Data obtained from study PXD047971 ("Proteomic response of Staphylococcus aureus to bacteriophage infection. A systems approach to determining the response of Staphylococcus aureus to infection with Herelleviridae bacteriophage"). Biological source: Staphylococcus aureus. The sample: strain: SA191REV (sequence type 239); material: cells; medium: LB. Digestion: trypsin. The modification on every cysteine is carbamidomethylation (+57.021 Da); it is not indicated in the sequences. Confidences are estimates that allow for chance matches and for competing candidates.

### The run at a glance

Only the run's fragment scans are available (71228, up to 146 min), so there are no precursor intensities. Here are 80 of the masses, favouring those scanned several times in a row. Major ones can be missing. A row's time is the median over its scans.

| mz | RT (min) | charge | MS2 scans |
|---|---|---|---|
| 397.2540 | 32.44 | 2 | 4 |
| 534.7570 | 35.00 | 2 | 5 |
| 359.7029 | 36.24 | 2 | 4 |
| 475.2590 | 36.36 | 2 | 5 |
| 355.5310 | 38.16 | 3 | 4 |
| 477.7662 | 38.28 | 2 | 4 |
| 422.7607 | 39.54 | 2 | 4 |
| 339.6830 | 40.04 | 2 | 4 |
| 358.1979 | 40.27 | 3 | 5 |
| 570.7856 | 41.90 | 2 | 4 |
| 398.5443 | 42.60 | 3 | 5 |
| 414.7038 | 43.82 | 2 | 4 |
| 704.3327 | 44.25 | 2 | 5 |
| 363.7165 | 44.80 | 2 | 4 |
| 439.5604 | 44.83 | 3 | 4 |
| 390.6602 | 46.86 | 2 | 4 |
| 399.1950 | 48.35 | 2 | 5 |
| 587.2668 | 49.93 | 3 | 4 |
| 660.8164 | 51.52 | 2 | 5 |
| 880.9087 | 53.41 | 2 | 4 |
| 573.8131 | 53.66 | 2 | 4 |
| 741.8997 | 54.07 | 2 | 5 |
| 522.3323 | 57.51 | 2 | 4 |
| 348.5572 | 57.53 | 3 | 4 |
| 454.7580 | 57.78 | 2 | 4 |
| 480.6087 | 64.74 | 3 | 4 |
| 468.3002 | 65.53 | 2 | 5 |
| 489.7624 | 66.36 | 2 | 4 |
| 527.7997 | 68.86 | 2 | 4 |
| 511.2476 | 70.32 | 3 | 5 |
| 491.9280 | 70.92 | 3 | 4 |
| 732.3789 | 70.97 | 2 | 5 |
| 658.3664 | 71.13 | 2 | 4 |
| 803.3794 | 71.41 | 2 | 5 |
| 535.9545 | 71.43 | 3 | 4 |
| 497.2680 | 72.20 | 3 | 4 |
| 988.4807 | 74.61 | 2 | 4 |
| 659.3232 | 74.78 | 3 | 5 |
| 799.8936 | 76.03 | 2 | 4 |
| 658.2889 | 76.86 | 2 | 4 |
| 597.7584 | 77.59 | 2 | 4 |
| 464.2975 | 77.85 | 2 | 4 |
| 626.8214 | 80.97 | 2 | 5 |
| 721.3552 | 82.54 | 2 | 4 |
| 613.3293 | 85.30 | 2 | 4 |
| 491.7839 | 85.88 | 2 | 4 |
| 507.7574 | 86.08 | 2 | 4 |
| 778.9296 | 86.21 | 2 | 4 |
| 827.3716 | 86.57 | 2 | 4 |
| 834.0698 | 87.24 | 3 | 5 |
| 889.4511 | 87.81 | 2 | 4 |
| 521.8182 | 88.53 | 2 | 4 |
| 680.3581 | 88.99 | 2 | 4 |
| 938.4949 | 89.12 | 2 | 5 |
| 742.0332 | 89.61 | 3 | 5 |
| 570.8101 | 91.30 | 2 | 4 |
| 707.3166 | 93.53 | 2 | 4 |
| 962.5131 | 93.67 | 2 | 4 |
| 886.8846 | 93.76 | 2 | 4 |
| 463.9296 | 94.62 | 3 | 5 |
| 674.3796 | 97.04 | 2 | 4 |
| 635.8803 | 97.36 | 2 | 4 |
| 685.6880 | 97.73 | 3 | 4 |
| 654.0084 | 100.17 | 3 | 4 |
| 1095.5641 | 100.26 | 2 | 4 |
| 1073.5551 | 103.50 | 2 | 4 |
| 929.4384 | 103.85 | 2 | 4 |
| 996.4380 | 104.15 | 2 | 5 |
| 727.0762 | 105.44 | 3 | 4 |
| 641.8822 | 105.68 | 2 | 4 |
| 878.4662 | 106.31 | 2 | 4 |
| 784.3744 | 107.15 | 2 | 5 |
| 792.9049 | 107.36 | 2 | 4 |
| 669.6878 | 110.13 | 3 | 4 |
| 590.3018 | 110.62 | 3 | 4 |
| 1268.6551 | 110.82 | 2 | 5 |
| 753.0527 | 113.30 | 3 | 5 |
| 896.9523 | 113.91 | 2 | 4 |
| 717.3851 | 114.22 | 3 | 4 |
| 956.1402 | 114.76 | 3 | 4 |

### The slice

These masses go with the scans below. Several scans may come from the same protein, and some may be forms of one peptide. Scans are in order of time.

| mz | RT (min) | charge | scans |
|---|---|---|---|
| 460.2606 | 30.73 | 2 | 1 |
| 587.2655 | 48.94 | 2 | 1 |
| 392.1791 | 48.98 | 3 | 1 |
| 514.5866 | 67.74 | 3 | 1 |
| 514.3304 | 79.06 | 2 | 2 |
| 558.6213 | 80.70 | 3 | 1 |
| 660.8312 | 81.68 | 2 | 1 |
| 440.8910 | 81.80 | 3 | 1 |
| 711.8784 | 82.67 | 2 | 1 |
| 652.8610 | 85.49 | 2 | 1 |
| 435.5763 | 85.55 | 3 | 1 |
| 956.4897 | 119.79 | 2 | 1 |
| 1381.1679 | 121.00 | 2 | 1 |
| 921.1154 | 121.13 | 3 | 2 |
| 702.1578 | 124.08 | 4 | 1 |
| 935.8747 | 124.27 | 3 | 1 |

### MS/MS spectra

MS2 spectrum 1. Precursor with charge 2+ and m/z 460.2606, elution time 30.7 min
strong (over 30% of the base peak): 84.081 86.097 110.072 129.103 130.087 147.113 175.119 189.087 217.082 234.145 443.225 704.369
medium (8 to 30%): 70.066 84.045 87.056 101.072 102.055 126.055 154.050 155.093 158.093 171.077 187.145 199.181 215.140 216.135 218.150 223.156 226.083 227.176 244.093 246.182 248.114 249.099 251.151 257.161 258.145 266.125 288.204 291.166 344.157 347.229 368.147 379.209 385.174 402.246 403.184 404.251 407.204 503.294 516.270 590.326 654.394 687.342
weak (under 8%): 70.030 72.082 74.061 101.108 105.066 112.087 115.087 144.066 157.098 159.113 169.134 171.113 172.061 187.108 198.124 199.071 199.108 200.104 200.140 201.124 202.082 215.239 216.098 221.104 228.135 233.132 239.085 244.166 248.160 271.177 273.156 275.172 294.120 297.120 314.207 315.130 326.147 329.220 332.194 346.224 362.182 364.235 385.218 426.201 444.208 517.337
Putative peptide: HQHIIGSK
Confidence: 99%
Source protein: Probable cytosol aminopeptidase (GAY51_03345, A0A6A9GS39)
Peak annotations: H immonium = 110.072, y2 = 234.145, y1-H2O = 129.103, y1 = 147.113, L/I immonium = 86.097, K-NH3 immonium = 84.081, y1-NH3 = 130.087, y3 = 291.166, b2-NH3 = 249.099, b2 = 266.125, b3-H2O = 385.174, y4 = 404.251, y2-H2O = 216.135, b3 = 403.184, int. IGS = 258.145, Q-NH3 immonium = 84.045, b2-H2O = 248.114, int. QHI = 379.209, Q immonium = 101.072, b4 = 516.270, y6 = 654.394, K immonium = 101.108, y5 = 517.337, int. HII = 364.235, y3-H2O = 273.156

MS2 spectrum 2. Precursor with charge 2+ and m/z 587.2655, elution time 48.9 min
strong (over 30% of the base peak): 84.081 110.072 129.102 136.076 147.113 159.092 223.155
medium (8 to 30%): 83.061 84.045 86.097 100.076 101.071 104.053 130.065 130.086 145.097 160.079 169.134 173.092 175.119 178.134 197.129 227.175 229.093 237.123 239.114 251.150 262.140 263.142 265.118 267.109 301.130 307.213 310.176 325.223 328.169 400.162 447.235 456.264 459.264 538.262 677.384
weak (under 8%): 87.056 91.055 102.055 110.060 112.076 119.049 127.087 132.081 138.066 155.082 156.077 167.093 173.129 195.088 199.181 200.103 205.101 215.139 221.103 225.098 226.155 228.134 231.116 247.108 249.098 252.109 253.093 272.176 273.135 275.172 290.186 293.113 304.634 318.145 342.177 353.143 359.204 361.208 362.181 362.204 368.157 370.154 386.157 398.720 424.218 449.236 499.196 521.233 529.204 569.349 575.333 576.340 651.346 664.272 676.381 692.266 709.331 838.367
Putative peptide: ATYEFDHYK
Confidence: 99%
Source protein: Probable cytosol aminopeptidase (GAY51_03345, A0A6A9GS39)
Peak annotations: Y immonium = 136.076, H immonium = 110.072, y1-H2O = 129.102, K-NH3 immonium = 84.081, y1 = 147.113, y2 = 310.176, y1-NH3 = 130.086, a2 = 145.097, E-H2O immonium = 84.045, y3 = 447.235, int. FDH = 400.162, b2 = 173.092, y5 = 709.331, y6 = 838.367, int. EFDH = 529.204, b3-H2O = 318.145, b2-H2O = 155.082, E immonium = 102.055

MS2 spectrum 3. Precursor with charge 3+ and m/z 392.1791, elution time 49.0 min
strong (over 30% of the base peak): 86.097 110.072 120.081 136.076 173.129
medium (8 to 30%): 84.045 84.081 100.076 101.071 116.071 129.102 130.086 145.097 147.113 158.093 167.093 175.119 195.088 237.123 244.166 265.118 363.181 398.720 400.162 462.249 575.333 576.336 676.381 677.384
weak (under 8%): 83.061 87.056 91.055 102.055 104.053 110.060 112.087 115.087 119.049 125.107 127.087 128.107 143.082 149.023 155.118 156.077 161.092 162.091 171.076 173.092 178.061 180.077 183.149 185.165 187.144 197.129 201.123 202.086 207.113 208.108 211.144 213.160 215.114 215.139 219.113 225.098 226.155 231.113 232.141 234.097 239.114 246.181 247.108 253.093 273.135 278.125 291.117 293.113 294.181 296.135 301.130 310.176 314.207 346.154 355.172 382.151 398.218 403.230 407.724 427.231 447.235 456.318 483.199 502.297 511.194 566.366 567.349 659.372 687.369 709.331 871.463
Putative peptide: ATYEFDHYK with an M+1 precursor
Confidence: 55%
Not ruled out: another sequence or form [45%]
Source protein: Probable cytosol aminopeptidase (GAY51_03345, A0A6A9GS39), if the peptide is right
Peak annotations: H immonium = 110.072, Y immonium = 136.076, F immonium = 120.081, y1-H2O = 129.102, K-NH3 immonium = 84.081, y1 = 147.113, a2 = 145.097, E-H2O immonium = 84.045, y1-NH3 = 130.086, int. FDH = 400.162, y2 = 310.176, y3 = 447.235, b2 = 173.092, y5^2+ = 355.172, E immonium = 102.055, y5 = 709.331

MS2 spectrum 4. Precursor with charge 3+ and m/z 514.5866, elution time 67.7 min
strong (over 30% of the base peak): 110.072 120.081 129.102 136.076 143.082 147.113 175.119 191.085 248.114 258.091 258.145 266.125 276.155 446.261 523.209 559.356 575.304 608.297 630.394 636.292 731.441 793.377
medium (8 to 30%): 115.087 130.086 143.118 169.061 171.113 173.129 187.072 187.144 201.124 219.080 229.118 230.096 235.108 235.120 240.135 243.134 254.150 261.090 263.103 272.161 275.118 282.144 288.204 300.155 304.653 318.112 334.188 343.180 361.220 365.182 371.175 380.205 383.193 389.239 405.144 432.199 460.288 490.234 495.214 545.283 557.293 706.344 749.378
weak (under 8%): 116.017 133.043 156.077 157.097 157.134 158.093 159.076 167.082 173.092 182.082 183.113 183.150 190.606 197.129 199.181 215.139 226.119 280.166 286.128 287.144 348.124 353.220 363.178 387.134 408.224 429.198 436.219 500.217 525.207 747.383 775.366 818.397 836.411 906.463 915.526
Putative peptide: GAHPCIISMEGLEK
Confidence: 99%
Source protein: Glutamine--fructose-6-phosphate aminotransferase [isomerizing] (glmS, P64227)
Peak annotations: b5 = 523.209, b3 = 266.125, H immonium = 110.072, y7 = 793.377, b6 = 636.292, a6 = 608.297, y2-H2O = 258.145, y1-H2O = 129.102, y4 = 446.261, y5 = 575.304, b3-H2O = 248.114, y1 = 147.113, y2 = 276.155, y1-NH3 = 130.086, a5 = 495.214, y6 = 706.344, int. EGL = 300.155, int. PCI = 371.175, int. EGL-H2O = 282.144, y5-H2O = 557.293, int. MEG = 318.112, int. SMEG = 405.144, y3 = 389.239, b7 = 749.378, b4 = 363.178, b8-H2O = 818.397, y8 = 906.463, int. EGLE = 429.198, int. SME = 348.124, b8 = 836.411, C(cam) immonium = 133.043, y7-H2O = 775.366

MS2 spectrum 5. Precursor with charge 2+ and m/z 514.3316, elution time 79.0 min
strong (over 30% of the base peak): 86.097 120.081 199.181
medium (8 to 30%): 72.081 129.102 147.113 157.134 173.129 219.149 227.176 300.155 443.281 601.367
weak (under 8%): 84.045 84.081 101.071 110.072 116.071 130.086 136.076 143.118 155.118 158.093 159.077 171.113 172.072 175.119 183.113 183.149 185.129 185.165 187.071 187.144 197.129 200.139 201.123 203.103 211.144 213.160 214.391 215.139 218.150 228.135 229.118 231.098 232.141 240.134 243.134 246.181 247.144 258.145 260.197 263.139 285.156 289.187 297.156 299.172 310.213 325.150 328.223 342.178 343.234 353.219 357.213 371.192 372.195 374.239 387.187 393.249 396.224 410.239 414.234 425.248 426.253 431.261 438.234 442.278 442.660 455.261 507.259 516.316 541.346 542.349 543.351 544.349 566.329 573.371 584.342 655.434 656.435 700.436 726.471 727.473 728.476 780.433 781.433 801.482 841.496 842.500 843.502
Putative peptide: LITVGLGNLK
Confidence: 99%
Source protein: Probable cytosol aminopeptidase (GAY51_03345, A0A6A9GS39)
Peak annotations: L/I immonium = 86.097, a2 = 199.181, y6 = 601.367, b2 = 227.176, int. TV-CO = 173.129, V immonium = 72.081, y1 = 147.113, y1-H2O = 129.102, y4 = 431.261, y8 = 801.482, int. TVG = 258.145, K-NH3 immonium = 84.081, int. GL = 171.113, b3-H2O = 310.213, y5 = 544.349, int. TV = 201.123, y1-NH3 = 130.086, y7 = 700.436, y2 = 260.197, int. NL = 228.135, int. GL-CO = 143.118, int. LGN = 285.156, int. GLGN = 342.178, y3 = 374.239, int. IT = 215.139, y4-NH3 = 414.234, int. IT-H2O = 197.129, y3-NH3 = 357.213, b3 = 328.223, int. NL-CO = 200.139, int. TV-H2O = 183.113, int. GN = 172.072, int. TVG-H2O = 240.134, y6-NH3 = 584.342, int. IT-CO = 187.144
Another precursor seems to contribute: AIDALVPIGR/2 at m/z 512.81, with y1 = 175.119, b2 = 185.129, y2 = 232.141, b3 = 300.155, b4 = 371.192, y4 = 442.278, y5 = 541.346

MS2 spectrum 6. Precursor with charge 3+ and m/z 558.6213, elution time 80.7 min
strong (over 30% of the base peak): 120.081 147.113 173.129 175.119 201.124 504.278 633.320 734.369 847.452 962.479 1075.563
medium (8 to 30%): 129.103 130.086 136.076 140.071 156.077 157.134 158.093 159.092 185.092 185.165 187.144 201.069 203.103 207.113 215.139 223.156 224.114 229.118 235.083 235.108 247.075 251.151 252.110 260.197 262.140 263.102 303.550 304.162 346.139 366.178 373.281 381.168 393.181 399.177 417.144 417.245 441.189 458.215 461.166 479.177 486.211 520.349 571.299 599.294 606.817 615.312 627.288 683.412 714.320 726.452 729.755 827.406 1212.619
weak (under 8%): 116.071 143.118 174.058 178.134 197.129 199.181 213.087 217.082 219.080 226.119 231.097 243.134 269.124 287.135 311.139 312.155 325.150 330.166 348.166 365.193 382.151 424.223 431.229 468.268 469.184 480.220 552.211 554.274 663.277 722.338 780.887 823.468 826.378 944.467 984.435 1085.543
Putative peptide: ISFNHIDITESLER
Confidence: 99%
Source protein: Probable cytosol aminopeptidase (GAY51_03345, A0A6A9GS39)
Peak annotations: y8 = 962.479, y1 = 175.119, y4 = 504.278, F immonium = 120.081, y6 = 734.369, y9 = 1075.563, y5 = 633.320, y7 = 847.452, a2 = 173.129, b2 = 201.124, int. SFNH = 486.211, int. IT-CO = 187.144, int. SF-CO = 207.113, b7 = 827.406, int. HI-CO = 223.156, b5 = 599.294, int. HI = 251.151, int. NH = 252.110, int. IT = 215.139, int. FNH = 399.177, a5 = 571.299, int. TE-CO = 203.103, y3 = 417.245, y10^2+ = 606.817, int. SF = 235.108, y5-H2O = 615.312, y2 = 304.162, y1-NH3 = 158.093, int. HID = 366.178, y10 = 1212.619, int. ID = 229.118, int. NH-CO = 224.114, y13^2+ = 780.887, y8-H2O = 944.467, y2-NH3 = 287.135, int. TE-H2O = 213.087, int. NHID = 480.220, int. IT-H2O = 197.129, int. DIT = 330.166, int. TE = 231.097, int. DIT-H2O = 312.155, int. LE = 243.134, int. NHI = 365.193, int. ES = 217.082

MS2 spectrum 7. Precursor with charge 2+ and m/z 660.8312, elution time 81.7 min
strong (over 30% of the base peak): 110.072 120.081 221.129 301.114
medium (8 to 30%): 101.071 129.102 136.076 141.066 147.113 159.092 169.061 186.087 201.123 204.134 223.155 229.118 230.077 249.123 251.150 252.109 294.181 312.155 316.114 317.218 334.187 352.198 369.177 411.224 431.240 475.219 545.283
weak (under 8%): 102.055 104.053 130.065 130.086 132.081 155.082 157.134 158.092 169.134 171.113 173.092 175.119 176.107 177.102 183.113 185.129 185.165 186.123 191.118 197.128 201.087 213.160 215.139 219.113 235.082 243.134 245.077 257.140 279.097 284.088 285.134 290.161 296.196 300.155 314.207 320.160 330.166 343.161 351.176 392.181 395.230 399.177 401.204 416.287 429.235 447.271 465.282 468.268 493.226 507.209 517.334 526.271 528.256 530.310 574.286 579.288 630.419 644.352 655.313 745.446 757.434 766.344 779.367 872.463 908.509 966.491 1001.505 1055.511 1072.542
Putative peptide: TFAEDIVNHFK
Confidence: 99%
Source protein: Probable cytosol aminopeptidase (GAY51_03345, A0A6A9GS39)
Peak annotations: a2 = 221.129, F immonium = 120.081, H immonium = 110.072, b2 = 249.123, y1-H2O = 129.102, y3 = 431.240, y1 = 147.113, int. AED = 316.114, y4 = 545.283, y2 = 294.181, y9 = 1072.542, y1-NH3 = 130.086, y5 = 644.352, b3 = 320.160, y4-NH3 = 528.256, y7 = 872.463, E immonium = 102.055, y6 = 757.434, y8 = 1001.505, int. VNH = 351.176, int. NHF = 399.177, y9-NH3 = 1055.511

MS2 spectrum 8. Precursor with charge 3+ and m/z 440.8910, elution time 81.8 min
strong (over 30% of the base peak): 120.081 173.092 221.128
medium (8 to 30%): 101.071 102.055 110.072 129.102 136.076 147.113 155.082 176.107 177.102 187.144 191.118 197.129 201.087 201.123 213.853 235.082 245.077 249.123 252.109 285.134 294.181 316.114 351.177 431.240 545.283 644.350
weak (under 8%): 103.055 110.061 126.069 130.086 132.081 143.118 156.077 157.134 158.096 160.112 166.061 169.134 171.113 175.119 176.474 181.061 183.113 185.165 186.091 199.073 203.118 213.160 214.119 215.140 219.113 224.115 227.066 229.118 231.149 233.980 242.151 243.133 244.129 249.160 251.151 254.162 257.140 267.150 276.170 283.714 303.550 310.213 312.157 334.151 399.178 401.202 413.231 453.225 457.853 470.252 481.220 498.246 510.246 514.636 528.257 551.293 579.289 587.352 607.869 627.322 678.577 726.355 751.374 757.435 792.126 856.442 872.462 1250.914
Same neutral mass as scan 7, in a different charge state and at about the same time. Recurring here: that scan's b2, y1, y2, y3, y4, y5, y6 and y7.
Putative peptide: TFAEDIVNHFK
Confidence: 99%
Source protein: Probable cytosol aminopeptidase (GAY51_03345, A0A6A9GS39)
Peak annotations: F immonium = 120.081, a2 = 221.128, H immonium = 110.072, int. AED = 316.114, E immonium = 102.055, y5 = 644.350, y4 = 545.283, y1-H2O = 129.102, y2 = 294.181, int. VNH = 351.177, y3 = 431.240, b2 = 249.123, y1 = 147.113, y4-NH3 = 528.257, y1-NH3 = 130.086, y7 = 872.462, int. NHF = 399.178, y6 = 757.435, y5-NH3 = 627.322, int. VNHF = 498.246, y3-H2O = 413.231, y2-H2O = 276.170

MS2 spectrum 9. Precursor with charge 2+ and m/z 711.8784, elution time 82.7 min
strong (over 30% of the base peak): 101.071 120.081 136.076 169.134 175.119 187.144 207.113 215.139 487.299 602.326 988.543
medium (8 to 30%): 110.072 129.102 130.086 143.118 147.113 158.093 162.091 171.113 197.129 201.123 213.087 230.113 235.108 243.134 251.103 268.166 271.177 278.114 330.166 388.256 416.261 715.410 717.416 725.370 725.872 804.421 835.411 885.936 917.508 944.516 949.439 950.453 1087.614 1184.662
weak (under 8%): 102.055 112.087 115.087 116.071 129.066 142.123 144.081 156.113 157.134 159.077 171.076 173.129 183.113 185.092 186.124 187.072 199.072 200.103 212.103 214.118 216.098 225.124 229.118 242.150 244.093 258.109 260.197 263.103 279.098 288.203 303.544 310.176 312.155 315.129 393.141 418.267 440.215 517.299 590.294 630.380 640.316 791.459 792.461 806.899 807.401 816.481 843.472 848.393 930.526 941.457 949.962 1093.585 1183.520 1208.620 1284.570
Putative peptide: TIDYNVSLEGALK
Confidence: 99%
Source protein: Glutamine--fructose-6-phosphate aminotransferase [isomerizing] (glmS, P64227)
Peak annotations: a2 = 187.144, Y immonium = 136.076, b2 = 215.139, b2-H2O = 197.129, y7 = 717.416, y1-H2O = 129.102, b3 = 330.166, y1 = 147.113, y4 = 388.256, y1-NH3 = 130.086, y11 = 1208.620, y2 = 260.197, y9 = 930.526, y5 = 517.299, E immonium = 102.055, int. DYN = 393.141, b3-H2O = 312.155, y8 = 816.481, int. GAL = 242.150, y10 = 1093.585, y6 = 630.380, int. EGA = 258.109

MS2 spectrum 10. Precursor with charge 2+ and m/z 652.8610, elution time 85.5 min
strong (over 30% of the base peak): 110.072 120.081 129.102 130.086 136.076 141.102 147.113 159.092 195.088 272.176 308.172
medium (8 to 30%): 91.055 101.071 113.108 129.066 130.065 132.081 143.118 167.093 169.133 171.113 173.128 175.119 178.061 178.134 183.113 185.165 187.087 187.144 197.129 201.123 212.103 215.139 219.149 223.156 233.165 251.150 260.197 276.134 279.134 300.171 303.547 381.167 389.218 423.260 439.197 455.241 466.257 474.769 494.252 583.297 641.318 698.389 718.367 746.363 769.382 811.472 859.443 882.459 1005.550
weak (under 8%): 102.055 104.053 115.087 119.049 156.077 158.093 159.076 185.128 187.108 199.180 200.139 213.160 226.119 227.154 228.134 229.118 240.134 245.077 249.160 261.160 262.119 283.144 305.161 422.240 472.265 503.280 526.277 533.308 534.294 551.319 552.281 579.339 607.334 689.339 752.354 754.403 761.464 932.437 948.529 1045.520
Putative peptide: IWGHLFQYIK
Confidence: 99%
Source protein: Probable cytosol aminopeptidase (GAY51_03345, A0A6A9GS39)
Peak annotations: F immonium = 120.081, Y immonium = 136.076, H immonium = 110.072, y1 = 147.113, y1-H2O = 129.102, y1-NH3 = 130.086, W immonium = 159.092, int. GH = 195.088, int. GHL = 308.172, a2 = 272.176, y5 = 698.389, y6 = 811.472, int. FQ = 276.134, int. GH-CO = 167.093, int. WGH = 381.167, Q immonium = 101.071, int. LFQ = 389.218, y8 = 1005.550, y2 = 260.197, y7-NH3^2+ = 466.257, int. FQY = 439.197, b4 = 494.252, y3 = 423.260, y7^2+ = 474.769, int. HL = 251.150, int. HL-CO = 223.156, int. GHLF = 455.241, b7 = 882.459, int. LF-CO = 233.165, b2 = 300.171, b5 = 607.334, b6 = 754.403, int. LF = 261.160, int. LFQY = 552.281, int. HLFQ = 526.277, y4 = 551.319, y8^2+ = 503.280, y4-NH3 = 534.294, y7 = 948.529, b8 = 1045.520, a5 = 579.339, y4-H2O = 533.308

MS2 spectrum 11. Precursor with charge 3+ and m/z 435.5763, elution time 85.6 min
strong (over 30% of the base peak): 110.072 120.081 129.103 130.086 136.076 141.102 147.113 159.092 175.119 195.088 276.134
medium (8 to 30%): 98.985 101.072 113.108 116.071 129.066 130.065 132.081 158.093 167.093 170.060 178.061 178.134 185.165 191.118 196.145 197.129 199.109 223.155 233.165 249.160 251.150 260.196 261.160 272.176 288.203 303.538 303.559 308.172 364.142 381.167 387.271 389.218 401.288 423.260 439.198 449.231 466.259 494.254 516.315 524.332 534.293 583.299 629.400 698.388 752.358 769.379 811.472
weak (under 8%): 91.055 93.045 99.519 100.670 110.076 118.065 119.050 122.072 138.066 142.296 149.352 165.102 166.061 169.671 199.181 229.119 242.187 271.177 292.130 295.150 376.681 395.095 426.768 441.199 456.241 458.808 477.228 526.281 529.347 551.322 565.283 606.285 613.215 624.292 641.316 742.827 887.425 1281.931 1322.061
The same neutral mass as scan 10, at another charge and at about the same time. Shared peaks include scan 10's b4, y1, y2, y3, y4, y5 and y6.
Putative peptide: IWGHLFQYIK
Confidence: 99%
Source protein: Probable cytosol aminopeptidase (GAY51_03345, A0A6A9GS39)
Peak annotations: H immonium = 110.072, Y immonium = 136.076, F immonium = 120.081, W immonium = 159.092, y1 = 147.113, y1-NH3 = 130.086, y1-H2O = 129.103, int. WGH = 381.167, y2 = 260.196, int. GHL = 308.172, Q immonium = 101.072, int. LFQ = 389.218, int. FQY = 439.198, y5 = 698.388, y6 = 811.472, y7-NH3^2+ = 466.259, y3 = 423.260, b4 = 494.254, a2 = 272.176, y4-NH3 = 534.293, int. HLFQ = 526.281, y2-H2O = 242.187, y4 = 551.322

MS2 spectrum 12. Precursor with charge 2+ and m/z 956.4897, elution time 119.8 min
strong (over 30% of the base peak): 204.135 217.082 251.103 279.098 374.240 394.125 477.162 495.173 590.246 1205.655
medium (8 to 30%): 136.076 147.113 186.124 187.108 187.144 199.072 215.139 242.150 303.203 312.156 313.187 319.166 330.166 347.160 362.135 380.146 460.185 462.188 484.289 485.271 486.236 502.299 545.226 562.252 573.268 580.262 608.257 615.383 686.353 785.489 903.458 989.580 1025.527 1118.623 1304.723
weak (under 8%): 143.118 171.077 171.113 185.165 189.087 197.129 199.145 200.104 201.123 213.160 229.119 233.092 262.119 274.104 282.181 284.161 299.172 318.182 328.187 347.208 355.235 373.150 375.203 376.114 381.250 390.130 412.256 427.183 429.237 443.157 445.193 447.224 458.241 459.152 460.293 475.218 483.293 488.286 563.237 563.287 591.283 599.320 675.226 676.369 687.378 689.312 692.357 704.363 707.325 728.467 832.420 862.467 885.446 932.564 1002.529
Putative peptide: DYDTLVSEGFGLLQAVGK
Confidence: 50%
Not ruled out: DYDTIVSEGFGLLQAVGK [50%]
Source protein: Probable cytosol aminopeptidase (GAY51_03345, A0A6A9GS39)
Peak annotations (top candidate): a2 = 251.103, b4-H2O = 477.162, b2 = 279.098, b4 = 495.173, y2 = 204.135, y12 = 1205.655, int. DT = 217.082, b3 = 394.125, y4 = 374.240, b5-H2O = 590.246, y5 = 502.299, y6 = 615.383, int. DTL-H2O = 312.156, Y immonium = 136.076, y10 = 989.580, y8 = 785.489, y3 = 303.203, int. TL = 215.139, y5-NH3 = 485.271, b5 = 608.257, int. TL-CO = 187.144, int. YDT-H2O = 362.135, int. DTL = 330.166, y13 = 1304.723, int. LQ = 242.150, int. LQA = 313.187, int. YDT = 380.146, y1 = 147.113, y2-H2O = 186.124, int. DT-H2O = 199.072, y11 = 1118.623, a5 = 580.262, y2-NH3 = 187.108, y9 = 932.564, int. QAV = 299.172, int. GFGL = 375.203, int. TL-H2O = 197.129, int. DTLV = 429.237, int. DT-CO = 189.087, y7 = 728.467, int. LV-CO = 185.165, int. GLLQ = 412.256, int. QA = 200.104, b6 = 707.325, int. GFG = 262.119, int. LV = 213.160, b6-H2O = 689.312, int. GL = 171.113, int. LLQ = 355.235, b3-H2O = 376.114, int. GL-CO = 143.118, int. SEG = 274.104, int. FGL = 318.182

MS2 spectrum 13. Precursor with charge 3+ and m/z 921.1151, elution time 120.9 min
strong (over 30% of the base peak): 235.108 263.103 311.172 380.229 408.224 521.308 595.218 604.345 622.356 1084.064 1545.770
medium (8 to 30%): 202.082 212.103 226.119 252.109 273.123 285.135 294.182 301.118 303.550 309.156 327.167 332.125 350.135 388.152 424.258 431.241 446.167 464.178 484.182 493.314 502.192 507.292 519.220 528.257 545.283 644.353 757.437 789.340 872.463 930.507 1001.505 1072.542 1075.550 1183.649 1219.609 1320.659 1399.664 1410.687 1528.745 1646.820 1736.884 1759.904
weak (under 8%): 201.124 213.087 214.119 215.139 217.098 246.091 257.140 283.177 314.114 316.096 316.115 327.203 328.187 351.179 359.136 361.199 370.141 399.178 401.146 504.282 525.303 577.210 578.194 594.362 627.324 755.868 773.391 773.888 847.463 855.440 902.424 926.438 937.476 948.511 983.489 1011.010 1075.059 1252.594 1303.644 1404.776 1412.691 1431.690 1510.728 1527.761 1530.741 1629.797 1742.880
Against scan 8, the neutral mass is about 1440.67 Da heavier. Shared peaks include that scan's y2, y3, y4, y5, y6 and y7.
Putative peptide: DFSNMPPNVLTPQTFAEDIVNHFK
Confidence: 99%
Source protein: Probable cytosol aminopeptidase (GAY51_03345, A0A6A9GS39)
Peak annotations: a2 = 235.108, y13 = 1545.770, b2 = 263.103, int. PPNVLT = 622.356, int. PPNV = 408.224, y19^2+ = 1084.064, int. PPNVL = 521.308, int. PNV = 311.172, b5 = 595.218, int. PPN = 309.156, b4-H2O = 446.167, int. PN = 212.103, y4 = 545.283, b3-H2O = 332.125, int. SN = 202.082, y14 = 1646.820, y9 = 1072.542, y3 = 431.241, y6 = 757.437, y19-NH3^2+ = 1075.550, y13-NH3 = 1528.745, y8 = 1001.505, y5 = 644.353, b4 = 464.178, y7 = 872.463, int. PQ = 226.119, y11 = 1320.659, b3 = 350.135, y15 = 1759.904, y10 = 1219.609, int. NH = 252.109, y2 = 294.182, int. HF = 285.135, int. PNVL = 424.258, int. TPQ = 327.167, y4-NH3 = 528.257, y13^2+ isotope = 773.888, int. NV = 214.119, int. PNVLT = 525.303, b5-NH3 = 578.194, int. LT = 215.139, y15-NH3 = 1742.880, y19-H2O^2+ = 1075.059, y5-NH3 = 627.324, y11-NH3 = 1303.644, y14-NH3 = 1629.797, y7-NH3 = 855.440, int. NVL = 327.203, int. NM = 246.091, y13-H2O = 1527.761, int. NHF = 399.178, y13^2+ = 773.391, y12-NH3 = 1431.690, y8-H2O = 983.489, int. HF-CO = 257.140, int. AED = 316.115, int. VNH = 351.179, b5-H2O = 577.210, int. DIV = 328.187

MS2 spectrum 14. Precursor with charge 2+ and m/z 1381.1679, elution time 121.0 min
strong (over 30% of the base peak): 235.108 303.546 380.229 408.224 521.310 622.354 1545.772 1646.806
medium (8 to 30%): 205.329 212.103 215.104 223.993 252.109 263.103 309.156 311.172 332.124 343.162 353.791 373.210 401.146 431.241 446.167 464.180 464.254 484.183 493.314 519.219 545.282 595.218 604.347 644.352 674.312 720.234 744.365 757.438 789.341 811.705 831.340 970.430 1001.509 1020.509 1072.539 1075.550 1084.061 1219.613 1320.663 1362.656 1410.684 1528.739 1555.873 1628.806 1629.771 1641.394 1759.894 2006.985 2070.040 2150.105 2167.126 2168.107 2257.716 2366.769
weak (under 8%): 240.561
The same neutral mass as scan 13, in a different charge state and at about the same time. The peaks in common include scan 13's y8, y9, y10, y11, y13, y14, y15 and y19^2+.
Putative peptide: DFSNMPPNVLTPQTFAEDIVNHFK
Confidence: 99%
Source protein: Probable cytosol aminopeptidase (GAY51_03345, A0A6A9GS39)
Peak annotations: y13 = 1545.772, int. PPNV = 408.224, int. PPNVLT = 622.354, int. PPNVL = 521.310, a2 = 235.108, y14 = 1646.806, y13-NH3 = 1528.739, y19^2+ = 1084.061, int. PPN = 309.156, y15 = 1759.894, b2 = 263.103, y5 = 644.352, int. PNV = 311.172, b5 = 595.218, y4 = 545.282, y6 = 757.438, y3 = 431.241, b4 = 464.180, y11 = 1320.663, y19-NH3 = 2150.105, b4-H2O = 446.167, y19-NH3^2+ = 1075.550, y19 = 2167.126, b3-H2O = 332.124, y10 = 1219.613, int. PN = 212.103, y18 = 2070.040, y9 = 1072.539, y14-NH3 = 1629.771, y8 = 1001.509, int. PQTFAE = 674.312, y14-H2O = 1628.806, int. NH = 252.109

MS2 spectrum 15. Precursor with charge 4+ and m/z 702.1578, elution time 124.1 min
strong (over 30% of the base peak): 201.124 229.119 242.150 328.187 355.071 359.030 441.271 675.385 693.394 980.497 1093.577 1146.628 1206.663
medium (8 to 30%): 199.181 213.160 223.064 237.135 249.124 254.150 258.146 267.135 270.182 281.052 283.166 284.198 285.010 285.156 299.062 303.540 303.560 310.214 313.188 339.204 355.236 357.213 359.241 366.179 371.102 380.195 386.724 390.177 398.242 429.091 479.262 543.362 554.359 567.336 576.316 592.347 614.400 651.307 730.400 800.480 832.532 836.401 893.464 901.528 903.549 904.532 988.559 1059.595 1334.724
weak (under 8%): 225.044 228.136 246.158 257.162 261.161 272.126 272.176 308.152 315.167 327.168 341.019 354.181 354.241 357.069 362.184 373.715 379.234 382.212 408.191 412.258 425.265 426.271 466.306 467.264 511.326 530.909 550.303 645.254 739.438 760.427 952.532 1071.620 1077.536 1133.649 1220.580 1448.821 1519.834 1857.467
Putative peptide: VHELLTPLVSVVALQLISYYAALHR
Confidence: 99%
Source protein: Glutamine--fructose-6-phosphate aminotransferase [isomerizing] (glmS, P64227)
Peak annotations: y8 = 980.497, b6-H2O = 675.385, y9 = 1093.577, b6 = 693.394, y10 = 1206.663, y7 = 893.464, y11 = 1334.724, b3 = 366.179, int. ALQ = 313.188, b5 = 592.347, b15^2+ = 800.480, y6 = 730.400, y5 = 567.336, b7-H2O^2+ = 386.724, int. SVVA = 357.213, b4 = 479.262, b2 = 237.135, int. PLV = 310.214, int. VVA = 270.182, int. VAL = 284.198, int. LQL = 355.236, int. HEL = 380.195, int. VALQ = 412.258, b10-H2O = 1071.620, int. HEL-H2O = 362.184, int. ALQL = 426.271, y3 = 425.265

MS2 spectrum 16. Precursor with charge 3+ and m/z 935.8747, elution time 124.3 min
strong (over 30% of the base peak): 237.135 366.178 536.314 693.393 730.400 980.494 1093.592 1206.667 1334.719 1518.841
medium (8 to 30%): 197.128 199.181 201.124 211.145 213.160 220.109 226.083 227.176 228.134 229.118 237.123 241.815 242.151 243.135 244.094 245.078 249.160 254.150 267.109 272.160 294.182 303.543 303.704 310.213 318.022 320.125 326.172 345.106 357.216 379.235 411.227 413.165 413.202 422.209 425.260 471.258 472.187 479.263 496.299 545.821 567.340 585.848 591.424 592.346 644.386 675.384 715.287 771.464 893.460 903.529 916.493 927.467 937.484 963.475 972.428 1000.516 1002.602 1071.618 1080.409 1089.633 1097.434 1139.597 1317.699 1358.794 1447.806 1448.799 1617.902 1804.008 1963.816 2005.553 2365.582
The same neutral mass as scan 15, at another charge and at about the same time. Recurring here: that scan's y3, y5, y6, y7, y8, y9, y10 and y11.
Putative peptide: VHELLTPLVSVVALQLISYYAALHR
Confidence: 99%
Source protein: Glutamine--fructose-6-phosphate aminotransferase [isomerizing] (glmS, P64227)
Peak annotations: y8 = 980.494, y9 = 1093.592, b10-H2O^2+ = 536.314, b2 = 237.135, b3 = 366.178, y11 = 1334.719, y10 = 1206.667, b6 = 693.393, y13 = 1518.841, y6 = 730.400, int. LQ = 242.151, y7 = 893.460, int. IS = 201.124, b8 = 903.529, b10-H2O = 1071.618, int. PL = 211.145, y12 isotope = 1448.799, int. EL = 243.135, y14 = 1617.902, y5 = 567.340, y12 = 1447.806, int. PLV = 310.213, y11-NH3 = 1317.699, b6-H2O = 675.384, b11-H2O^2+ = 585.848, b12^2+ = 644.386, b5 = 592.346, int. HE = 267.109, b10 = 1089.633, y16 = 1804.008, y4 = 496.299, b9 = 1002.602, int. LL-CO = 199.181, b13 = 1358.794, y8-NH3 = 963.475, int. LV = 213.160, b4 = 479.263, y3 = 425.260, int. LL = 227.176, int. SVVA = 357.216

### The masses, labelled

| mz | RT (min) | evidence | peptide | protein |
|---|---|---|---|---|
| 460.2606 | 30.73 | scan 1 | HQHIIGSK | Probable cytosol aminopeptidase (A0A6A9GS39) |
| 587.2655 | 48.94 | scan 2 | ATYEFDHYK | Probable cytosol aminopeptidase (A0A6A9GS39) |
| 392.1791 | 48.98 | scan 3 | ATYEFDHYK with an M+1 precursor (uncertain) | Probable cytosol aminopeptidase (A0A6A9GS39), if the peptide is right |
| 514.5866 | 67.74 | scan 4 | GAHPCIISMEGLEK | glmS |
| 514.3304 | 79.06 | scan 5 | LITVGLGNLK | Probable cytosol aminopeptidase (A0A6A9GS39) |
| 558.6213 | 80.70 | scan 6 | ISFNHIDITESLER | Probable cytosol aminopeptidase (A0A6A9GS39) |
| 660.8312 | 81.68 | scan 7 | TFAEDIVNHFK | Probable cytosol aminopeptidase (A0A6A9GS39) |
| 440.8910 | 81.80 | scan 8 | TFAEDIVNHFK | Probable cytosol aminopeptidase (A0A6A9GS39) |
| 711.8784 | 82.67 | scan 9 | TIDYNVSLEGALK | glmS |
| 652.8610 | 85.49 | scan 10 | IWGHLFQYIK | Probable cytosol aminopeptidase (A0A6A9GS39) |
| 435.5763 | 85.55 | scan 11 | IWGHLFQYIK | Probable cytosol aminopeptidase (A0A6A9GS39) |
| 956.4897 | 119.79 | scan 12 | DYDTLVSEGFGLLQAVGK (I or L uncertain) | Probable cytosol aminopeptidase (A0A6A9GS39) |
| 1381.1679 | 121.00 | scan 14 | DFSNMPPNVLTPQTFAEDIVNHFK | Probable cytosol aminopeptidase (A0A6A9GS39) |
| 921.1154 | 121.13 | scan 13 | DFSNMPPNVLTPQTFAEDIVNHFK | Probable cytosol aminopeptidase (A0A6A9GS39) |
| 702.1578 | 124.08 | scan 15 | VHELLTPLVSVVALQLISYYAALHR | glmS |
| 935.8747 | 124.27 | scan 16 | VHELLTPLVSVVALQLISYYAALHR | glmS |

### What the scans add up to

- Scans 1, 2, 5, 6, 7, 8, 10, 11, 12, 13 and 14: 8 peptides of Probable cytosol aminopeptidase (GAY51_03345, A0A6A9GS39). These scans cover residues 30-43, 46-53, 71-80, 90-99, 134-142, 181-204 and 214-231 of its 491 residues. Scan 3 may belong here too.
- Scans 4, 9, 15 and 16: 3 peptides of Glutamine--fructose-6-phosphate aminotransferase [isomerizing] (glmS, P64227). These scans cover residues 470-482, 537-550 and 560-584 of its 601 residues.